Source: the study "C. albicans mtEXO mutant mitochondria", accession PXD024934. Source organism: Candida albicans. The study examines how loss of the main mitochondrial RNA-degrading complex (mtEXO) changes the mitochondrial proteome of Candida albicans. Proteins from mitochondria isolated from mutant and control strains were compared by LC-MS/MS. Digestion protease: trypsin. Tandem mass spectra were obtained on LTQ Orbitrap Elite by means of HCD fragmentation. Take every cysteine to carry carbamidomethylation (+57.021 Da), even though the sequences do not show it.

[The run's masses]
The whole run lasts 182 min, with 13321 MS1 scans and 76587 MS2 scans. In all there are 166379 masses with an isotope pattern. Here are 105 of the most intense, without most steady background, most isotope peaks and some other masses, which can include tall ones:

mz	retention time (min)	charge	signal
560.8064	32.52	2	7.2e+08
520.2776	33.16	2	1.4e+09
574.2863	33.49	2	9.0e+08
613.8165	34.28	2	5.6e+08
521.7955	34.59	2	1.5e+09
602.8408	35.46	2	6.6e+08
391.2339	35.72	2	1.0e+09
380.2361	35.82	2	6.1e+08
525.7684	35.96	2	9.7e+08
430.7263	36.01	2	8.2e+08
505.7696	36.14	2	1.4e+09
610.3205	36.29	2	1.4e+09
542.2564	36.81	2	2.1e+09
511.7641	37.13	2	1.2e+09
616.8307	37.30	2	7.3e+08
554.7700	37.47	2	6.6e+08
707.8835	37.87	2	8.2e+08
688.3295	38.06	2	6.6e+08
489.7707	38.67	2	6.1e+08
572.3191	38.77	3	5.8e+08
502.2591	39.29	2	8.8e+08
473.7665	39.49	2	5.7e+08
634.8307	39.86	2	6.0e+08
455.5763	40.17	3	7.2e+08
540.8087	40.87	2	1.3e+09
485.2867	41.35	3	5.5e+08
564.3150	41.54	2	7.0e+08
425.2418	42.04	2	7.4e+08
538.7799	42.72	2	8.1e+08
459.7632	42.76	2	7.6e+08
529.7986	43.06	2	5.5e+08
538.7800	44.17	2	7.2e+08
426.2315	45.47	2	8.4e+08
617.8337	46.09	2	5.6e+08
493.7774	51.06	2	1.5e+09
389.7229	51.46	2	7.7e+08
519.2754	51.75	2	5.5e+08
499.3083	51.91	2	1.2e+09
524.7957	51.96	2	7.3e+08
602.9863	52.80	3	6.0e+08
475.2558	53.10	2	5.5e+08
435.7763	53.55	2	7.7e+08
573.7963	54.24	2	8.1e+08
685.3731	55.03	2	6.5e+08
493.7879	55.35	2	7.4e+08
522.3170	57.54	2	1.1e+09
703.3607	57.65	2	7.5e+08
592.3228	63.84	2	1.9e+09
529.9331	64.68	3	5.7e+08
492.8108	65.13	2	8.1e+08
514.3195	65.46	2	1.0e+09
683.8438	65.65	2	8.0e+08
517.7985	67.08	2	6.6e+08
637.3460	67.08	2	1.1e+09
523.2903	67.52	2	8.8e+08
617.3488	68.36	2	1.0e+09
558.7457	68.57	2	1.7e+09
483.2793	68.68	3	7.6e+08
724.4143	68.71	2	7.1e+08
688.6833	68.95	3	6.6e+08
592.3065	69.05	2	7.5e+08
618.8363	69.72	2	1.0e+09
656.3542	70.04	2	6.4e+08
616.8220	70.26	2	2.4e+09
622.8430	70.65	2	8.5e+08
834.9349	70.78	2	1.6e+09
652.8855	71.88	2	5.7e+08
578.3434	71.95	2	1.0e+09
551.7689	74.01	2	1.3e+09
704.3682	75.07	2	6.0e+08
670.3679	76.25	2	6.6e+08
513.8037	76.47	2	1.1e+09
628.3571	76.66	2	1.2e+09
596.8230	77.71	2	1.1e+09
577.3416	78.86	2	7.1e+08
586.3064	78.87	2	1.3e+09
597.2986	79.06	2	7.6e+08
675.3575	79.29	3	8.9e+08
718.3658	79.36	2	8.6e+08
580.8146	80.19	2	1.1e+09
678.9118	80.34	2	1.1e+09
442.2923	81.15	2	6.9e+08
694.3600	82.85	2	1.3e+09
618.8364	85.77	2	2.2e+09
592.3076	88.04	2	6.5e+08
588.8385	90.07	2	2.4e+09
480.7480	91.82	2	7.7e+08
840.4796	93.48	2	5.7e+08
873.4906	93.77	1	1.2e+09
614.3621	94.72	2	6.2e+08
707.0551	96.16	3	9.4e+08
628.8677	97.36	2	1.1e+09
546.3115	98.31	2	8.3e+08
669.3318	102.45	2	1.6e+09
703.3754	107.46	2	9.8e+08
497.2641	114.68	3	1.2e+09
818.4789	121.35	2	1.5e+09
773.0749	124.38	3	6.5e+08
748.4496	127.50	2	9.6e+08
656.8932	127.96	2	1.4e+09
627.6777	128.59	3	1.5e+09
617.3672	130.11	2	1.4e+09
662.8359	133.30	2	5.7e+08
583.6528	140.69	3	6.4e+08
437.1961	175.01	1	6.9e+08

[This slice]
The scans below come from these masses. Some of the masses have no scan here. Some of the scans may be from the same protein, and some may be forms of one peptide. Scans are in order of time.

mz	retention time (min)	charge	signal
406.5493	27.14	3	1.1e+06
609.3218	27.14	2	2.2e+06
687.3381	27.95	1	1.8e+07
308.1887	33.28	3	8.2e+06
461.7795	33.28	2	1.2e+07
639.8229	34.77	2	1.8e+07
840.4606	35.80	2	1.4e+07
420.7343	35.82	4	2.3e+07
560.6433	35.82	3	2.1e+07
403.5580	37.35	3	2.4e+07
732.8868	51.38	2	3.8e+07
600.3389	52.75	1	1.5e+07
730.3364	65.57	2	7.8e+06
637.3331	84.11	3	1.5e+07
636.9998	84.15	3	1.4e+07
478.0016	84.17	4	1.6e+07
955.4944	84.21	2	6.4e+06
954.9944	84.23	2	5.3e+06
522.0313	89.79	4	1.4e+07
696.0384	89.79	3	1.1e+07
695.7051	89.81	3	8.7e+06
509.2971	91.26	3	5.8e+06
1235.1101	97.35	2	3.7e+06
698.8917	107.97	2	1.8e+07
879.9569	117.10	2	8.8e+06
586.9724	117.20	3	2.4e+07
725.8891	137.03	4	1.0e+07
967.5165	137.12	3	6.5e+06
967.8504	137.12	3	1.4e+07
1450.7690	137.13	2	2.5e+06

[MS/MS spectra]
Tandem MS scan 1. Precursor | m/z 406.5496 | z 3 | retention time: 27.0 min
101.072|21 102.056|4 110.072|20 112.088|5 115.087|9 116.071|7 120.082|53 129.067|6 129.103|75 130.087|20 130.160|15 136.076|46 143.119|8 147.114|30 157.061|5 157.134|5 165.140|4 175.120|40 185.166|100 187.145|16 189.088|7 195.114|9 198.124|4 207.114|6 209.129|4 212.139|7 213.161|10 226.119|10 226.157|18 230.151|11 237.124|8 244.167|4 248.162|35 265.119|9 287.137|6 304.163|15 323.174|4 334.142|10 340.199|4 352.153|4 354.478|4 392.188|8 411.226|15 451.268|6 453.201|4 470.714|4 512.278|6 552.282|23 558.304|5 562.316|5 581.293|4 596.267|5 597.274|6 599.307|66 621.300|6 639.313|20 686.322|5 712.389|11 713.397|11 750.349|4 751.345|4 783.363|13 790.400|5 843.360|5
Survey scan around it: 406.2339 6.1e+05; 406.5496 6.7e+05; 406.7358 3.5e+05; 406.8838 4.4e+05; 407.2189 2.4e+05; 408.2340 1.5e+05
Candidates, best first:
1. KPPQQSFTER (very high, 99%)
Source protein: Altered inheritance of mitochondria protein 36, mitochondrial (AIM36, Q5ALN1)
Ion assignments: 175.120 y1 +R, 304.163 y2 +E, 552.282 y4 +FT, 639.313 y5 +S, 226.157 b2 +KP, 451.268 b4 +PQ, 287.137 y2-NH3, 621.300 y5-H2O, 750.349 y6-NH3, 209.129 b2-NH3, 323.174 PPQ internal, 101.072 Q immonium, 102.056 E immonium, 112.088 R-NH3 immonium, 120.082 F immonium

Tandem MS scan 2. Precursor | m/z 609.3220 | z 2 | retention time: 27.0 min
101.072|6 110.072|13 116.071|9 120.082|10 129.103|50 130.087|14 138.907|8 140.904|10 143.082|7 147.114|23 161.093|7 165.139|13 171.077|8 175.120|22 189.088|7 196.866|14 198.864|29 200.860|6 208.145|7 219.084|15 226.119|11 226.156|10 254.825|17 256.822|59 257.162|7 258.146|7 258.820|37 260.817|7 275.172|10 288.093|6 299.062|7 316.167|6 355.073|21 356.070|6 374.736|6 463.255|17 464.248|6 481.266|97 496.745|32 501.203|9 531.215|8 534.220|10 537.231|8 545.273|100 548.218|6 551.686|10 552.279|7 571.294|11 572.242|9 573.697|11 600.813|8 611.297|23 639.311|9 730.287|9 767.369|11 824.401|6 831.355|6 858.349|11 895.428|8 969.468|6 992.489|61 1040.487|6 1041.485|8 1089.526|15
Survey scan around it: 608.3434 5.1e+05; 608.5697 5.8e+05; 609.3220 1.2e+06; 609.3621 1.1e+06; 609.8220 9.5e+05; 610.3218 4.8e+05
The same neutral mass as scan 1, at another charge and at about the same time. Recurring here: that scan's b2, y1, y4 and y5.
Candidates, best first:
1. KPPQQSFTER (very high, 99%)
Source protein: Altered inheritance of mitochondria protein 36, mitochondrial (AIM36, Q5ALN1)
Ion assignments: 175.120 y1 +R, 552.279 y4 +FTE, 639.311 y5 +S, 767.369 y6 +Q, 895.428 y7 +Q, 992.489 y8 +P, 496.745 y8++, 1089.526 y9 +P, 545.273 y9++, 226.156 b2 +KP, 208.145 b2-H2O, 600.813 p-NH3++, 101.072 Q immonium, 120.082 F immonium

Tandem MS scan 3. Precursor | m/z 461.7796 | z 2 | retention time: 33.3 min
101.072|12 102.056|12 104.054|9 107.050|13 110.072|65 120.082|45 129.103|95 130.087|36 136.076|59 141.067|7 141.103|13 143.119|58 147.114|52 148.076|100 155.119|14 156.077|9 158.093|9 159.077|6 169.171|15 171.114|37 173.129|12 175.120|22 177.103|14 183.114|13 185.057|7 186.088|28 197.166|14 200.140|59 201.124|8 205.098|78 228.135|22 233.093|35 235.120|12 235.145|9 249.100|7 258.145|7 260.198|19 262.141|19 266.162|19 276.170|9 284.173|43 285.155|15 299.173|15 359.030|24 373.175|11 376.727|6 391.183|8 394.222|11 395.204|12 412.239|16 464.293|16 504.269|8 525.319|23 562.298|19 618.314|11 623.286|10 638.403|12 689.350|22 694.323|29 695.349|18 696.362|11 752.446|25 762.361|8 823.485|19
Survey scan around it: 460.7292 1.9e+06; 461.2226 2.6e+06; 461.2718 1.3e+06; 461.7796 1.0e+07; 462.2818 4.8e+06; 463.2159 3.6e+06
Candidates, best first:
1. VANLLQHK (very high, 99%)
Source protein: Altered inheritance of mitochondria protein 36, mitochondrial (AIM36, Q5ALN1)
Ion assignments: 147.114 y1 +K, 284.173 y2 +H, 525.319 y4 +LQ, 638.403 y5 +L, 752.446 y6 +N, 376.727 y6++, 823.485 y7 +A, 171.114 b2 +VA, 285.155 b3 +N, 129.103 y1-H2O, 130.087 y1-NH3, 266.162 y2-H2O, 394.222 y3-H2O, 395.204 y3-NH3, 143.119 a2, 299.173 ANL internal, 101.072 Q immonium, 110.072 H immonium

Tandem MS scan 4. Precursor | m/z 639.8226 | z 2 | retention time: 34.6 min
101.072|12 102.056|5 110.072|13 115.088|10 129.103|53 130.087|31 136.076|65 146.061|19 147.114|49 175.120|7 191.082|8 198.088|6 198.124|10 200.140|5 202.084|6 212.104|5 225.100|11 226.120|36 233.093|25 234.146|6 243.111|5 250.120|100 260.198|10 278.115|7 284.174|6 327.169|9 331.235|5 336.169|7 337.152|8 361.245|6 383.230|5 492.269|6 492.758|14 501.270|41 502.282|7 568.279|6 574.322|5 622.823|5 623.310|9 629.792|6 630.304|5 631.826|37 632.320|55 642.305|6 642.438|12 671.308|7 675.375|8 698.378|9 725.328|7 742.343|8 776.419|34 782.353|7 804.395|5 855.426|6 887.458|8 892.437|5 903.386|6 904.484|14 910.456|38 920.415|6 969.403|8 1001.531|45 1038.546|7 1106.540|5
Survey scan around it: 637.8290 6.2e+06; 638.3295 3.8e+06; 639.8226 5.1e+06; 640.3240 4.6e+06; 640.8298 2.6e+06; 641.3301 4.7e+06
Candidates, best first:
1. NYPQTTNEAIK (very high, 99%)
Source protein: Altered inheritance of mitochondria protein 36, mitochondrial (AIM36, Q5ALN1)
Ion assignments: 147.114 y1 +K, 260.198 y2 +I, 331.235 y3 +A, 574.322 y5 +NE, 675.375 y6 +T, 776.419 y7 +T, 904.484 y8 +Q, 1001.531 y9 +P, 501.270 y9++, 278.115 b2 +NY, 129.103 y1-H2O, 130.087 y1-NH3, 887.458 y8-NH3, 492.269 y9-H2O++, 492.758 y9-NH3++, 250.120 a2, 198.124 PQ-CO internal, 226.120 PQ internal, 327.169 PQT internal, 671.308 PQTTNE internal, 101.072 Q immonium, 102.056 E immonium, 136.076 Y immonium

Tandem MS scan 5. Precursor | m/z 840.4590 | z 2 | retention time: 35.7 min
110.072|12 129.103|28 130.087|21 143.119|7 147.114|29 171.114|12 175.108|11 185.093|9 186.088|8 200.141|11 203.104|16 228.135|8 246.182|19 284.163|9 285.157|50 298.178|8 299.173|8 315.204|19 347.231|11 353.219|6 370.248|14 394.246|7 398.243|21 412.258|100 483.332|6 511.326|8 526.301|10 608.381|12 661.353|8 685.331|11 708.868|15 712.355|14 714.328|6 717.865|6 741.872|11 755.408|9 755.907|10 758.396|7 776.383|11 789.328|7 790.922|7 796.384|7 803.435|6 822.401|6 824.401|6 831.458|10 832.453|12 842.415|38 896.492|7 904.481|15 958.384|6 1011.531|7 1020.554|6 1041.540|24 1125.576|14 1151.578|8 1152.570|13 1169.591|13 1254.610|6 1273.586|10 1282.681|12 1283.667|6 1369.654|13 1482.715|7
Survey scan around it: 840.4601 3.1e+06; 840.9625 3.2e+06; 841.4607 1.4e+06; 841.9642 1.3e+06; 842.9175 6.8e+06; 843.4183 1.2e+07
Compared with scan 3, the neutral mass is about 757.36 Da heavier. Recurring here: that scan's b2, b3 and y1. Moved by the same mass, divided by the ion's charge: that scan's y2 to 1041.540 (y9 here), y4 to 1282.681 (y11 here), y6++ to 755.408 (y13++ here).
Candidates, best first:
1. VANLLQHKDENATVK (very high, 99%)
Source protein: Altered inheritance of mitochondria protein 36, mitochondrial (AIM36, Q5ALN1)
Ion assignments: 147.114 y1 +K, 246.182 y2 +V, 347.231 y3 +T, 661.353 y6 +ENA, 776.383 y7 +D, 904.481 y8 +K, 1041.540 y9 +H, 1169.591 y10 +Q, 1282.681 y11 +L, 755.408 y13++ +NL, 790.922 y14++ +A, 171.114 b2 +VA, 285.157 b3 +N, 398.243 b4 +L, 511.326 b5 +L, 129.103 y1-H2O, 130.087 y1-NH3, 1151.578 y10-H2O, 1152.570 y10-NH3, 708.868 b13-H2O++, 143.119 a2, 370.248 a4, 483.332 a5, 831.458 p-H2O++, 186.088 AN internal, 200.141 NL-CO internal, 228.135 NL internal, 299.173 ANL internal, 412.258 ANLL internal, 110.072 H immonium, 755.907 y13++ isotope

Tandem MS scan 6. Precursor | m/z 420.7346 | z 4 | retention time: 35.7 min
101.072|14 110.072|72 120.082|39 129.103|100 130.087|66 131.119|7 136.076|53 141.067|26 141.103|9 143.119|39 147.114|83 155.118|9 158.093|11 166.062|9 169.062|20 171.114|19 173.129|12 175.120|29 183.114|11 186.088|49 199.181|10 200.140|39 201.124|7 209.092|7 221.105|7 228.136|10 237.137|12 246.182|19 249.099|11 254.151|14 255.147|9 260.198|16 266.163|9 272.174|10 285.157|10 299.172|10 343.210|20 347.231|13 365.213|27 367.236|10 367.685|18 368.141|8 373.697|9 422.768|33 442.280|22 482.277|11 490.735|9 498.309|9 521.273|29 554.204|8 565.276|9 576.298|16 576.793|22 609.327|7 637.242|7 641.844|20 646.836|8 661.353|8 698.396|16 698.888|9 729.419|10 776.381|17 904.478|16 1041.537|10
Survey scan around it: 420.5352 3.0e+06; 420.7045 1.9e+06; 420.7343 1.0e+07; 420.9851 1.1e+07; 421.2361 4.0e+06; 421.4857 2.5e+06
The same neutral mass as scan 5, in a different charge state and at about the same time. Recurring here: that scan's b3, y1, y2, y3, y6, y7, y8 and y9.
Candidates, best first:
1. VANLLQHKDENATVK (very high, 99%)
Source protein: Altered inheritance of mitochondria protein 36, mitochondrial (AIM36, Q5ALN1)
Ion assignments: 147.114 y1 +K, 246.182 y2 +V, 347.231 y3 +T, 661.353 y6 +ENA, 776.381 y7 +D, 904.478 y8 +K, 1041.537 y9 +H, 521.273 y9++, 641.844 y11++ +LQ, 171.114 b2 +VA, 285.157 b3 +N, 129.103 y1-H2O, 130.087 y1-NH3, 201.124 y4-NH3++, 576.298 y10-H2O++, 576.793 y10-NH3++, 143.119 a2, 299.172 ANL internal, 101.072 Q immonium, 110.072 H immonium

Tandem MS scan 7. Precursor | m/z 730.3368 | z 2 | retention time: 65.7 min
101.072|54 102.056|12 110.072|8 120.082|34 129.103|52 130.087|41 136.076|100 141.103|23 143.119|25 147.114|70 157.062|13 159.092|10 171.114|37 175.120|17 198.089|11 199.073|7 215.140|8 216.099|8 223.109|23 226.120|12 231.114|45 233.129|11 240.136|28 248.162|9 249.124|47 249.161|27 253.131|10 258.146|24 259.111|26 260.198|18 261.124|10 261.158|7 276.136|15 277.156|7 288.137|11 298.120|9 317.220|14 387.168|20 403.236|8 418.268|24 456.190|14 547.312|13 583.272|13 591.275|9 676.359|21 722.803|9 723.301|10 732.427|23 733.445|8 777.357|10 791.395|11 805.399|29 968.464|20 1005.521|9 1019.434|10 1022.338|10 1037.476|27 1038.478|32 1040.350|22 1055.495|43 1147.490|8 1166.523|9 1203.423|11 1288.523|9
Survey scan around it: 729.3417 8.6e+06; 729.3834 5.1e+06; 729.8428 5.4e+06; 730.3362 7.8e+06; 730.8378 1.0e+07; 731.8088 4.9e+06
Candidates, best first:
1. EFQSYEEETGLK (very high, 99%)
Source protein: Altered inheritance of mitochondria protein 36, mitochondrial (AIM36, Q5ALN1)
Ion assignments: 147.114 y1 +K, 260.198 y2 +L, 317.220 y3 +G, 418.268 y4 +T, 547.312 y5 +E, 676.359 y6 +E, 805.399 y7 +E, 968.464 y8 +Y, 1055.495 y9 +S, 129.103 y1-H2O, 130.087 y1-NH3, 1037.476 y9-H2O, 1038.478 y9-NH3, 1166.523 y10-NH3, 583.272 y10-H2O++, 259.111 b2-H2O, 387.168 b3-H2O, 102.056 a1, 249.124 a2, 143.119 GL-CO internal, 171.114 GL internal, 198.089 QS-H2O internal, 216.099 QS internal, 276.136 FQ internal, 101.072 Q immonium, 120.082 F immonium, 136.076 Y immonium

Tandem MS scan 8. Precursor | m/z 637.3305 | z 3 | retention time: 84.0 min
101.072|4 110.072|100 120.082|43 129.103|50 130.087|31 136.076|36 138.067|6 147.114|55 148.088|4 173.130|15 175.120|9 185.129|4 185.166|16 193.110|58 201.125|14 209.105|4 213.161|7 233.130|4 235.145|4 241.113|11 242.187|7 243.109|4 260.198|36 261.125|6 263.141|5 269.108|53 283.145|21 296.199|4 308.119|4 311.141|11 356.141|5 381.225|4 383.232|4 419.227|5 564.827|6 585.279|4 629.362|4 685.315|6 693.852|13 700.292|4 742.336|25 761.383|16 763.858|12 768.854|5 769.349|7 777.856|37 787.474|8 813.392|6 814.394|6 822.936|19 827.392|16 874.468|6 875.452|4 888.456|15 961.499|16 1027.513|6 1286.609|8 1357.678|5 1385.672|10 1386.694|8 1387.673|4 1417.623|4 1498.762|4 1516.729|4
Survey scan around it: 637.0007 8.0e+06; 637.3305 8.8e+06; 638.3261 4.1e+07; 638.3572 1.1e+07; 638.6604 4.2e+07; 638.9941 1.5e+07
Candidates, best first: no peptide assigned

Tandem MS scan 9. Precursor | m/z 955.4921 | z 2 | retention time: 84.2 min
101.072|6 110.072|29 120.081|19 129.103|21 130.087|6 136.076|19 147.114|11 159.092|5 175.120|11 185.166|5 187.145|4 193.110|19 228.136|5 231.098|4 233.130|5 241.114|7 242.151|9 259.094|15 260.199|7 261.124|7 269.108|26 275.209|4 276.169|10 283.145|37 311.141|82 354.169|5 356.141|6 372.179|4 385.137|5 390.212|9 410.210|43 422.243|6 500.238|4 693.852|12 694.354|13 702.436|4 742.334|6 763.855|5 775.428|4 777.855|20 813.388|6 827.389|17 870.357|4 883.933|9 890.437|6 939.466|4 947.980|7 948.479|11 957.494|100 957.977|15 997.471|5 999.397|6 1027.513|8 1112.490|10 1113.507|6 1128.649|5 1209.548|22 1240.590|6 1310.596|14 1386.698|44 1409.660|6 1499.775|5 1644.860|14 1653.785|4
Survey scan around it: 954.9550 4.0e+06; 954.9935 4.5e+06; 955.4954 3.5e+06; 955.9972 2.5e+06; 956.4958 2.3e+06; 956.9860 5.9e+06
Candidates, best first:
1. FYVIPYVHDEEELKK at M+1 (very high, 99%)
Source protein: Altered inheritance of mitochondria protein 36, mitochondrial (AIM36, Q5ALN1)
Ion assignments: 147.114 y1 +K, 275.209 y2 +K, 775.428 y6, 1027.513 y8 +HD, 1386.698 y11 +PYV, 693.852 y11++, 1499.775 y12 +I, 311.141 b2 +FY, 410.210 b3 +V, 129.103 y1-H2O, 130.087 y1-NH3, 283.145 a2, 354.169 EEL-H2O internal, 372.179 EEL internal, 110.072 H immonium, 120.081 F immonium, 136.076 Y immonium, 694.354 y11++ isotope

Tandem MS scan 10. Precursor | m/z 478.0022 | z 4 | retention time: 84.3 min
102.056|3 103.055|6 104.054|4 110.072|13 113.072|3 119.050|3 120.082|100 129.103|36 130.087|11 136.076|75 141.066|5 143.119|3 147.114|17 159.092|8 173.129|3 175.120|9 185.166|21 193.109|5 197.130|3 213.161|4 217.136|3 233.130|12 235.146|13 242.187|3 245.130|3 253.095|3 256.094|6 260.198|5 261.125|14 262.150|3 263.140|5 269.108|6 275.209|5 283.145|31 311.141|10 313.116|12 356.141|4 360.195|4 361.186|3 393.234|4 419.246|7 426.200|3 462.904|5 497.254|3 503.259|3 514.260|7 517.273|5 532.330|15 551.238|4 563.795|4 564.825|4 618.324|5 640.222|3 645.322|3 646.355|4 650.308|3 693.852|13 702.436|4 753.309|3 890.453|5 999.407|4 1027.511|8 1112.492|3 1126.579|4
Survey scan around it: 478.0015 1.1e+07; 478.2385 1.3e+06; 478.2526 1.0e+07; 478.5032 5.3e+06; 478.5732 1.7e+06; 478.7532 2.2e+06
Candidates, best first:
1. FYVIPYVHDEEELKK (very high, 99%)
Source protein: Altered inheritance of mitochondria protein 36, mitochondrial (AIM36, Q5ALN1)
Ion assignments: 147.114 y1 +K, 275.209 y2 +K, 890.453 y7, 1027.511 y8 +H, 514.260 y8++, 1126.579 y9 +V, 563.795 y9++, 645.322 y10++ +Y, 693.852 y11++ +P, 462.904 y11+++, 311.141 b2 +FY, 129.103 y1-H2O, 130.087 y1-NH3, 283.145 a2, 185.166 VI-CO internal, 213.161 VI internal, 233.130 PY-CO internal, 235.146 YV-CO internal, 242.187 LK internal, 253.095 HD internal, 261.125 PY internal, 263.140 YV internal, 360.195 PYV internal, 497.254 PYVH internal, 102.056 E immonium, 110.072 H immonium, 120.082 F immonium, 136.076 Y immonium

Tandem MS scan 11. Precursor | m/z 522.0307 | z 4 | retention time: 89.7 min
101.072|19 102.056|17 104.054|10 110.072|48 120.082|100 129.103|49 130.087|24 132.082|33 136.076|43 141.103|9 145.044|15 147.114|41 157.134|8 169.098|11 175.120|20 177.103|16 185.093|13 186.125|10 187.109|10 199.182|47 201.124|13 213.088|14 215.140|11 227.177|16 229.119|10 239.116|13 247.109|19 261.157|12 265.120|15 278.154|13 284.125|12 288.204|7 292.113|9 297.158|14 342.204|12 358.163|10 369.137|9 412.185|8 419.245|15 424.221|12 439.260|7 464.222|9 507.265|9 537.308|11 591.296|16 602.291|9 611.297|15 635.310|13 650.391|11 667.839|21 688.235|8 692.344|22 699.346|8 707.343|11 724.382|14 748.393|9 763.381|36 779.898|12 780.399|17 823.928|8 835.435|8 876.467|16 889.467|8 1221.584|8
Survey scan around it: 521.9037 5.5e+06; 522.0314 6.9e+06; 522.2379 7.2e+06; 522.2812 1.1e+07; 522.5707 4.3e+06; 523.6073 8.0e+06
Candidates, best first:
1. IIDPAQLIEEQKKDEGMK (very high, 99%)
Source protein: Altered inheritance of mitochondria protein 36, mitochondrial (AIM36, Q5ALN1)
Ion assignments: 147.114 y1 +K, 278.154 y2 +M, 464.222 y4 +EG, 707.343 y6 +KD, 835.435 y7 +K, 1221.584 y10 +EEQ, 611.297 y10++, 667.839 y11++ +I, 724.382 y12++ +L, 823.928 y14++ +AQ, 227.177 b2 +II, 342.204 b3 +D, 439.260 b4 +P, 129.103 y1-H2O, 130.087 y1-NH3, 602.291 y10-H2O++, 779.898 y13-NH3++, 199.182 a2, 284.125 DPA internal, 297.158 PAQ internal, 412.185 DPAQ internal, 101.072 Q immonium, 102.056 E immonium, 104.054 M immonium, 780.399 y13-NH3++ isotope

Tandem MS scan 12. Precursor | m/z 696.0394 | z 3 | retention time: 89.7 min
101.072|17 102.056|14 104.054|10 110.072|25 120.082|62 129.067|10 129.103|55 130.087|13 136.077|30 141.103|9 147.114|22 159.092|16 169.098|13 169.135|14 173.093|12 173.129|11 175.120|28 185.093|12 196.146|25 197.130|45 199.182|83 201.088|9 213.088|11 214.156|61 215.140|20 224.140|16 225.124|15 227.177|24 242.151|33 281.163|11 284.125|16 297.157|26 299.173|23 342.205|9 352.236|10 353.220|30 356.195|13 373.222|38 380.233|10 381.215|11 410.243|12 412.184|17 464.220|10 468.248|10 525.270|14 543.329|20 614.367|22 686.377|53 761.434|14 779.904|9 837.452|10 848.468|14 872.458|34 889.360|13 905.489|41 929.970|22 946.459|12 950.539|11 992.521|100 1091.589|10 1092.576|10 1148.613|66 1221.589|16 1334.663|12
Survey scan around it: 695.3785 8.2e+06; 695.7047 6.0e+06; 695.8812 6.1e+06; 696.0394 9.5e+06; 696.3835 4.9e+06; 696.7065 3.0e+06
Candidates, best first:
1. IIDPAQLIEEQKKDEGMK at M+1 (high, 90%)
Source protein: Altered inheritance of mitochondria protein 36, mitochondrial (AIM36, Q5ALN1)
Ion assignments: 147.114 y1 +K, 464.220 y4 +EGM, 1221.589 y10, 1334.663 y11 +I, 872.458 y15++, 929.970 y16++ +D, 227.177 b2 +II, 342.205 b3 +D, 129.103 y1-H2O, 130.087 y1-NH3, 779.904 y13-NH3++, 199.182 a2, 101.072 Q immonium, 102.056 E immonium, 104.054 M immonium

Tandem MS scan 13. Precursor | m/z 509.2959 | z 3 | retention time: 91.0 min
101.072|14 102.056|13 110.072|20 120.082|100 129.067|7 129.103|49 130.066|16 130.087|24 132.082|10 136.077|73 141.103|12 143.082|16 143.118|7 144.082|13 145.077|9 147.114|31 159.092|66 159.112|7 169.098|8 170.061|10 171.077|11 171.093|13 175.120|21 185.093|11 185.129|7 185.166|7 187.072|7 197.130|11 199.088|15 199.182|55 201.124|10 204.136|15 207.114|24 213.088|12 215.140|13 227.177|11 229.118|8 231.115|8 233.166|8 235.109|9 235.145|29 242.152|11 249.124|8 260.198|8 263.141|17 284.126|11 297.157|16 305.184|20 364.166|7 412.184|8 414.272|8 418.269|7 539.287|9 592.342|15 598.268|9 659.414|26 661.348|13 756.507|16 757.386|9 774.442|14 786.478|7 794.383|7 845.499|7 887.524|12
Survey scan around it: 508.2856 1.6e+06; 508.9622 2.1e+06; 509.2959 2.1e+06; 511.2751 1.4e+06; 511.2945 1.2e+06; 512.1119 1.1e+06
Candidates, best first:
1. IIDPAQLIEEQKK at M+1 (high, 95%)
Source protein: Altered inheritance of mitochondria protein 36, mitochondrial (AIM36, Q5ALN1)
Ion assignments: 147.114 y1 +K, 661.348 y5, 774.442 y6 +I, 887.524 y7 +L, 592.342 y10++ +PAQ, 227.177 b2 +II, 129.103 y1-H2O, 130.087 y1-NH3, 199.182 a2, 101.072 Q immonium, 102.056 E immonium

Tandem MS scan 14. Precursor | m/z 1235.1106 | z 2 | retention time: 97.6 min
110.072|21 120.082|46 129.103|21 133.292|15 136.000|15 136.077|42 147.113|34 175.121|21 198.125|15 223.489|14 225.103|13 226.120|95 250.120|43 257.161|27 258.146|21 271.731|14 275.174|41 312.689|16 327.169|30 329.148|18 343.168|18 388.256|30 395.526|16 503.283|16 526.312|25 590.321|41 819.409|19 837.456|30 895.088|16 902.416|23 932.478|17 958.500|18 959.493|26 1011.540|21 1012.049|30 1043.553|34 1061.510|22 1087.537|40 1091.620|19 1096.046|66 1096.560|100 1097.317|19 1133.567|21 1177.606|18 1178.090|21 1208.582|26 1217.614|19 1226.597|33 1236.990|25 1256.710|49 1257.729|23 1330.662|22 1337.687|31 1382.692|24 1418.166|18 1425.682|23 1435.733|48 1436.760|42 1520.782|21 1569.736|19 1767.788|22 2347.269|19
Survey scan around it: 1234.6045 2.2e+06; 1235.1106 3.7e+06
Candidates, best first:
1. NYPQTTNEAIKFENDISDIQK at M+1 (very high, 98%)
Source protein: Altered inheritance of mitochondria protein 36, mitochondrial (AIM36, Q5ALN1)
Ion assignments: 147.113 y1 +K, 275.174 y2 +Q, 388.256 y3 +I, 503.283 y4 +D, 590.321 y5 +S, 932.478 y8 +NDI, 1061.510 y9 +E, 1208.582 y10 +F, 1520.782 y13 +AIK, 1096.046 y19++, 129.103 y1-H2O, 257.161 y2-H2O, 258.146 y2-NH3, 1087.537 y19-NH3++, 250.120 a2, 327.169 PQT internal, 120.082 F immonium, 136.077 Y immonium

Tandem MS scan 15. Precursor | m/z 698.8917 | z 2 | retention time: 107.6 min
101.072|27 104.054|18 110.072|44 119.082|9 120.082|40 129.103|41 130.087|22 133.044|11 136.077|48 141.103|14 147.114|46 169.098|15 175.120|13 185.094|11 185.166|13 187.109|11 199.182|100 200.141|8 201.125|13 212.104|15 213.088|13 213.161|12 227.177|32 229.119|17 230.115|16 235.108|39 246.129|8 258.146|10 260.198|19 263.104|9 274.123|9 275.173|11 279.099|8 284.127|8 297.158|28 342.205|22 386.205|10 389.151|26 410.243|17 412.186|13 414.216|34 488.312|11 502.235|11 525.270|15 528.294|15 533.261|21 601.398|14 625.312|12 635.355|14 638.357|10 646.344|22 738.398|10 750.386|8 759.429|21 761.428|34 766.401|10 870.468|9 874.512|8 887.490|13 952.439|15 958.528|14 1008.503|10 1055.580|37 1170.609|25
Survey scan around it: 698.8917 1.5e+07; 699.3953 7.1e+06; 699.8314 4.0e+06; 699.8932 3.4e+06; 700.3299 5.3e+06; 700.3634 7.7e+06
Compared with scan 11, this peptide measures about 688.32 Da lighter. Recurring here: scan 11's b2, b3 and y1. Shifted by that mass: scan 11's y10 to 533.261 (y4 here).
Candidates, best first:
1. IIDPAQLIEEQK (very high, 99%)
Source protein: Altered inheritance of mitochondria protein 36, mitochondrial (AIM36, Q5ALN1)
Ion assignments: 147.114 y1 +K, 275.173 y2 +Q, 533.261 y4 +EE, 646.344 y5 +I, 759.429 y6 +L, 887.490 y7 +Q, 958.528 y8 +A, 1055.580 y9 +P, 528.294 y9++, 1170.609 y10 +D, 227.177 b2 +II, 342.205 b3 +D, 638.357 b6 +PAQ, 129.103 y1-H2O, 130.087 y1-NH3, 258.146 y2-NH3, 386.205 y3-H2O, 870.468 y7-NH3, 199.182 a2, 284.127 DPA internal, 297.158 PAQ internal, 410.243 PAQL internal, 412.186 DPAQ internal, 101.072 Q immonium

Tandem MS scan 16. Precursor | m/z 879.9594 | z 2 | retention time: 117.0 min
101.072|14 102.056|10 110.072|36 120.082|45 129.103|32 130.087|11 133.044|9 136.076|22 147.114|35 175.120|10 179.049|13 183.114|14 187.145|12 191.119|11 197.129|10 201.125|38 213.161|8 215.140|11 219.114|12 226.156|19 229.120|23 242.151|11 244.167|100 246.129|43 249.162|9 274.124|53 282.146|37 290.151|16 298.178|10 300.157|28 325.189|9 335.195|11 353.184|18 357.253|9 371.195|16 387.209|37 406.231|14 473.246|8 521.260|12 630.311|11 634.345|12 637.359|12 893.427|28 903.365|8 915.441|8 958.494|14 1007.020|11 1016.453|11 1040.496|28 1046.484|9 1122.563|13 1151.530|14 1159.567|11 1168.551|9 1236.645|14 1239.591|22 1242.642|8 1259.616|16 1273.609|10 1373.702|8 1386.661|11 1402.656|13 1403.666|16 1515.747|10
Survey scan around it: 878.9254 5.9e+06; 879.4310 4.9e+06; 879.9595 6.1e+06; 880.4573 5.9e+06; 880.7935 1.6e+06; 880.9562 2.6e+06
Candidates, best first:
1. CLILHYDMLNELPK (high, 90%)
Source protein: Altered inheritance of mitochondria protein 36, mitochondrial (AIM36, Q5ALN1)
Ion assignments: 147.114 y1 +K, 244.167 y2 +P, 357.253 y3 +L, 1122.563 y9, 1259.616 y10 +H, 630.311 y10++, 274.124 b2 +CL, 387.209 b3 +I, 637.359 b5 +LH, 915.441 b7 +YD, 1046.484 b8 +M, 1159.567 b9 +L, 1273.609 b10 +N, 1402.656 b11 +E, 1515.747 b12 +L, 129.103 y1-H2O, 130.087 y1-NH3, 226.156 y2-H2O, 133.044 a1, 246.129 a2, 102.056 E immonium, 110.072 H immonium, 136.076 Y immonium, 1403.666 b11 isotope

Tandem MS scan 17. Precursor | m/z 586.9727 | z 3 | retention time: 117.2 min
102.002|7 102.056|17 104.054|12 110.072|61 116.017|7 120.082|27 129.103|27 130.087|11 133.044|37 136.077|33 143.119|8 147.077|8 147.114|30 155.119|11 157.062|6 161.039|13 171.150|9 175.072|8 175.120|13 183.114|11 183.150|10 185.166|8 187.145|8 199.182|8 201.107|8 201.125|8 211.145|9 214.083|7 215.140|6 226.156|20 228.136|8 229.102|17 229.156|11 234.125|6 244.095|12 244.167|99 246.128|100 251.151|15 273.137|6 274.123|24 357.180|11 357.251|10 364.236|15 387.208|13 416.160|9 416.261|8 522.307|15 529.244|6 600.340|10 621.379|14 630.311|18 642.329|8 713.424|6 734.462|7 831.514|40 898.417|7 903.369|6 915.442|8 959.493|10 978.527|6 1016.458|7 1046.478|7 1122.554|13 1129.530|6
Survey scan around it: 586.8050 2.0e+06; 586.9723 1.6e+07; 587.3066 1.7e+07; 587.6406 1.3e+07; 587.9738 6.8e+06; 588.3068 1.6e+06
Same neutral mass as scan 16, in a different charge state and at about the same time. Recurring here: scan 16's b3, b7, b8, y1, y2, y3, y9 and y10++.
Candidates, best first:
1. CLILHYDMLNELPK (very high, 99%)
Source protein: Altered inheritance of mitochondria protein 36, mitochondrial (AIM36, Q5ALN1)
Ion assignments: 147.114 y1 +K, 244.167 y2 +P, 357.251 y3 +L, 600.340 y5 +NE, 713.424 y6 +L, 959.493 y8 +DM, 1122.554 y9 +Y, 630.311 y10++ +H, 274.123 b2 +CL, 387.208 b3 +I, 915.442 b7, 1046.478 b8 +M, 129.103 y1-H2O, 130.087 y1-NH3, 226.156 y2-H2O, 133.044 a1, 246.128 a2, 183.150 LP-CO internal, 211.145 LP internal, 228.136 LN internal, 244.095 NE internal, 251.151 LH internal, 357.180 LNE internal, 364.236 ILH internal, 416.160 HYD internal, 529.244 LHYD internal, 102.056 E immonium, 104.054 M immonium, 110.072 H immonium, 136.077 Y immonium

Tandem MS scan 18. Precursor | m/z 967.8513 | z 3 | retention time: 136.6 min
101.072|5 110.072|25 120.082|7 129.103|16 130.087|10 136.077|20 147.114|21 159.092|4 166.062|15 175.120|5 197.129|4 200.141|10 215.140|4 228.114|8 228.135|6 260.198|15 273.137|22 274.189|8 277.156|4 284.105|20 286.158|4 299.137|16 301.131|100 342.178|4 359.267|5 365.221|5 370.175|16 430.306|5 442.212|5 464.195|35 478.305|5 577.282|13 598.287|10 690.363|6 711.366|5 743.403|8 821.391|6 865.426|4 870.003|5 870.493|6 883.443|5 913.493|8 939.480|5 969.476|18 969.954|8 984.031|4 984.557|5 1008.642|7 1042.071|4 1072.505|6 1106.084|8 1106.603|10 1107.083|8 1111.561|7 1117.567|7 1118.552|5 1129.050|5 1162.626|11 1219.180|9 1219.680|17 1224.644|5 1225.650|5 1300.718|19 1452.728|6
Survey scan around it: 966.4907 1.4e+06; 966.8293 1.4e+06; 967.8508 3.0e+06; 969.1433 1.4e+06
Candidates, best first:
1. YHYLLEDLDEQGRPYPPGLITAVIK at M+1 (very high, 99%)
Source protein: Altered inheritance of mitochondria protein 36, mitochondrial (AIM36, Q5ALN1)
Ion assignments: 147.114 y1 +K, 260.198 y2 +I, 359.267 y3 +V, 430.306 y4 +A, 1008.642 y10, 870.003 y16++, 1106.084 y20++, 1162.626 y21++ +L, 1219.180 y22++ +L, 1300.718 y23++ +Y, 301.131 b2 +YH, 464.195 b3 +Y, 577.282 b4 +L, 690.363 b5 +L, 865.426 b14++, 1072.505 b18++, 1129.050 b19++ +L, 129.103 y1-H2O, 130.087 y1-NH3, 273.137 a2, 197.129 IT-H2O internal, 215.140 IT internal, 277.156 YL internal, 365.221 PPGL internal, 478.305 PPGLI internal, 101.072 Q immonium, 110.072 H immonium, 136.077 Y immonium, 1219.680 y22++ isotope

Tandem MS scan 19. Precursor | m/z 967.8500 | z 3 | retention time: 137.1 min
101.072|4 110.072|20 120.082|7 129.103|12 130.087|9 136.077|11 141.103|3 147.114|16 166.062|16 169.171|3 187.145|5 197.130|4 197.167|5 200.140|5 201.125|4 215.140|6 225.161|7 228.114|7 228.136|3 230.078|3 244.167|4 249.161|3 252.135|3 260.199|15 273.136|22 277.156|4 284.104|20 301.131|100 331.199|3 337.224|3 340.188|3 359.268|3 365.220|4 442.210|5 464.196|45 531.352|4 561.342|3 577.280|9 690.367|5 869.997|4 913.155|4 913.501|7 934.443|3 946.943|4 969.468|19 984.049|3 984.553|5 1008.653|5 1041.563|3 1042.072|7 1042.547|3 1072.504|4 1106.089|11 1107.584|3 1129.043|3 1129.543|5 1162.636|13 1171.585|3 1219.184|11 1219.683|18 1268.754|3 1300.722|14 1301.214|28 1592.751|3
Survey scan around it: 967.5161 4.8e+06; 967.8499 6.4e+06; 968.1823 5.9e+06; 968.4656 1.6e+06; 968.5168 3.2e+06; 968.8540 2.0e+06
Candidates, best first:
1. YHYLLEDLDEQGRPYPPGLITAVIK at M+1 (very high, 99%)
Source protein: Altered inheritance of mitochondria protein 36, mitochondrial (AIM36, Q5ALN1)
Ion assignments: 147.114 y1 +K, 260.199 y2 +I, 359.268 y3 +V, 531.352 y5 +TA, 1008.653 y10, 1268.754 y12 +PY, 869.997 y16++, 984.049 y18++ +LD, 1041.563 y19++ +D, 1106.089 y20++ +E, 1162.636 y21++ +L, 1219.184 y22++ +L, 1300.722 y23++ +Y, 301.131 b2 +YH, 464.196 b3 +Y, 577.280 b4 +L, 690.367 b5 +L, 934.443 b7 +ED, 946.943 b15++, 1072.504 b18++ +PPG, 1129.043 b19++ +L, 129.103 y1-H2O, 130.087 y1-NH3, 273.136 a2, 187.145 IT-CO internal, 197.130 IT-H2O internal, 215.140 IT internal, 249.161 YL-CO internal, 252.135 PPG internal, 277.156 YL internal, 365.220 PPGL internal, 101.072 Q immonium, 110.072 H immonium, 136.077 Y immonium, 984.553 y18++ isotope, 1042.072 y19++ isotope, 1129.543 b19++ isotope, 1219.683 y22++ isotope, 1301.214 y23++ isotope

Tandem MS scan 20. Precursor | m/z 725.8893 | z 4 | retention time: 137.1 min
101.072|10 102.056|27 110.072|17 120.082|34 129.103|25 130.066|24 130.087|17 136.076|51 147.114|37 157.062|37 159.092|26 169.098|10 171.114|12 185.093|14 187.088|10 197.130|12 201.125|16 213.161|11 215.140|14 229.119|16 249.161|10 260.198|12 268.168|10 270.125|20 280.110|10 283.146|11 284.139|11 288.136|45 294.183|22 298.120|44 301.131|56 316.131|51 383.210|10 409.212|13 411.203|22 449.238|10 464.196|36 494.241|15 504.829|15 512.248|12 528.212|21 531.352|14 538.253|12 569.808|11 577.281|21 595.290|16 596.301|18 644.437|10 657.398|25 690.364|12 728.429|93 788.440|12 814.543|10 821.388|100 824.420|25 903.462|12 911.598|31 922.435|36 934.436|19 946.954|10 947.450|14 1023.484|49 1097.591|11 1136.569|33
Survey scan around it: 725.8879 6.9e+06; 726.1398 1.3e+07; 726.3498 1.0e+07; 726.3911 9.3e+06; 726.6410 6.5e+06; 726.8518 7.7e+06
Candidates, best first:
1. YHYLLEDLDEQGRPYPPGLITAVIK (very high, 99%)
Source protein: Altered inheritance of mitochondria protein 36, mitochondrial (AIM36, Q5ALN1)
Ion assignments: 147.114 y1 +K, 260.198 y2 +I, 531.352 y5 +TAV, 644.437 y6 +I, 814.543 y8 +GL, 911.598 y9 +P, 504.829 y10++ +P, 301.131 b2 +YH, 464.196 b3 +Y, 577.281 b4 +L, 690.364 b5 +L, 934.436 b7 +ED, 946.954 b15++, 824.420 b21+++, 129.103 y1-H2O, 130.087 y1-NH3, 268.168 PGL internal, 101.072 Q immonium, 102.056 E immonium, 110.072 H immonium, 136.076 Y immonium, 947.450 b15++ isotope
Probable co-eluting peptide: EWLTTPWEDFK/2 at m/z 726.35, with 294.183 y2, 316.131 b2, 409.212 y3, 538.253 y4, 821.388 y6, 922.435 y7, 1023.484 y8, 1136.569 y9

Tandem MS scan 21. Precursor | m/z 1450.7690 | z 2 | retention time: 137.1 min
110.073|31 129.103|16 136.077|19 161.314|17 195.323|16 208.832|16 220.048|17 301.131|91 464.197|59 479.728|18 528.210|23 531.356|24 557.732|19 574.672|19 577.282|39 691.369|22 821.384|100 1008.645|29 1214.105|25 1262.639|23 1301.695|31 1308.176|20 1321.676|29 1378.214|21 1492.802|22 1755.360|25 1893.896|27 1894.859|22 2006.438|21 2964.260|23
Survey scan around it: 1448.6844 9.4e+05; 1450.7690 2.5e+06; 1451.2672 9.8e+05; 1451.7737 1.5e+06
Same neutral mass as scan 20, at another charge and at about the same time. The peaks in common include scan 20's b2, b3, b4 and y5.
Candidates, best first:
1. YHYLLEDLDEQGRPYPPGLITAVIK (low, 60%)
Source protein: Altered inheritance of mitochondria protein 36, mitochondrial (AIM36, Q5ALN1), if the peptide is right
Ion assignments: 531.356 y5, 1008.645 y10, 301.131 b2 +YH, 464.197 b3 +Y, 577.282 b4 +L, 129.103 y1-H2O, 1262.639 b22-H2O++, 110.073 H immonium, 136.077 Y immonium

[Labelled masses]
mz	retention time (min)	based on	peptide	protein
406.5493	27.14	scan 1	KPPQQSFTER	AIM36
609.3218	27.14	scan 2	KPPQQSFTER	AIM36
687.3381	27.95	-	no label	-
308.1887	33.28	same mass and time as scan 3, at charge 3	VANLLQHK	AIM36
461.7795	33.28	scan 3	VANLLQHK	AIM36
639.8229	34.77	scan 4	NYPQTTNEAIK	AIM36
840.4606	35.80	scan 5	VANLLQHKDENATVK	AIM36
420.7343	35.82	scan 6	VANLLQHKDENATVK	AIM36
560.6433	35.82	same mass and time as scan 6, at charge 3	VANLLQHKDENATVK	AIM36
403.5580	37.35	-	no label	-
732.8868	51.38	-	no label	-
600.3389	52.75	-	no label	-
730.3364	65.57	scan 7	EFQSYEEETGLK	AIM36
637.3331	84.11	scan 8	no label	-
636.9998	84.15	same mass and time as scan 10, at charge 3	FYVIPYVHDEEELKK	AIM36
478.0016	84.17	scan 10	FYVIPYVHDEEELKK	AIM36
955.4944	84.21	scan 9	FYVIPYVHDEEELKK at M+1	AIM36
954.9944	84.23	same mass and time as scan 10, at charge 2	FYVIPYVHDEEELKK	AIM36
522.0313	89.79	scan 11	IIDPAQLIEEQKKDEGMK	AIM36
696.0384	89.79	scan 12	IIDPAQLIEEQKKDEGMK at M+1	AIM36
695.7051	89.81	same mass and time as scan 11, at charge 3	IIDPAQLIEEQKKDEGMK	AIM36
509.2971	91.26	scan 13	IIDPAQLIEEQKK at M+1	AIM36
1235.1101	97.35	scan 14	NYPQTTNEAIKFENDISDIQK at M+1	AIM36
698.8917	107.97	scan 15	IIDPAQLIEEQK	AIM36
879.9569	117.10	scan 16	CLILHYDMLNELPK	AIM36
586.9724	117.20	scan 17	CLILHYDMLNELPK	AIM36
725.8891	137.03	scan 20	YHYLLEDLDEQGRPYPPGLITAVIK	AIM36
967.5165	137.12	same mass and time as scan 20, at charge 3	YHYLLEDLDEQGRPYPPGLITAVIK	AIM36
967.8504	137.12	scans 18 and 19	YHYLLEDLDEQGRPYPPGLITAVIK at M+1	AIM36
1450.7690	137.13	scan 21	YHYLLEDLDEQGRPYPPGLITAVIK (uncertain)	AIM36, if the peptide is right

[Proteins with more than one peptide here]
- Scans 1, 2, 3, 4, 5, 6, 7, 9, 10, 11, 12, 13, 14, 15, 16, 17, 18, 19 and 20: 12 peptides of Altered inheritance of mitochondria protein 36, mitochondrial (AIM36, Q5ALN1). These scans cover residues 82-103, 119-191 and 213-247 of its 292 residues. Scan 21 may belong here too.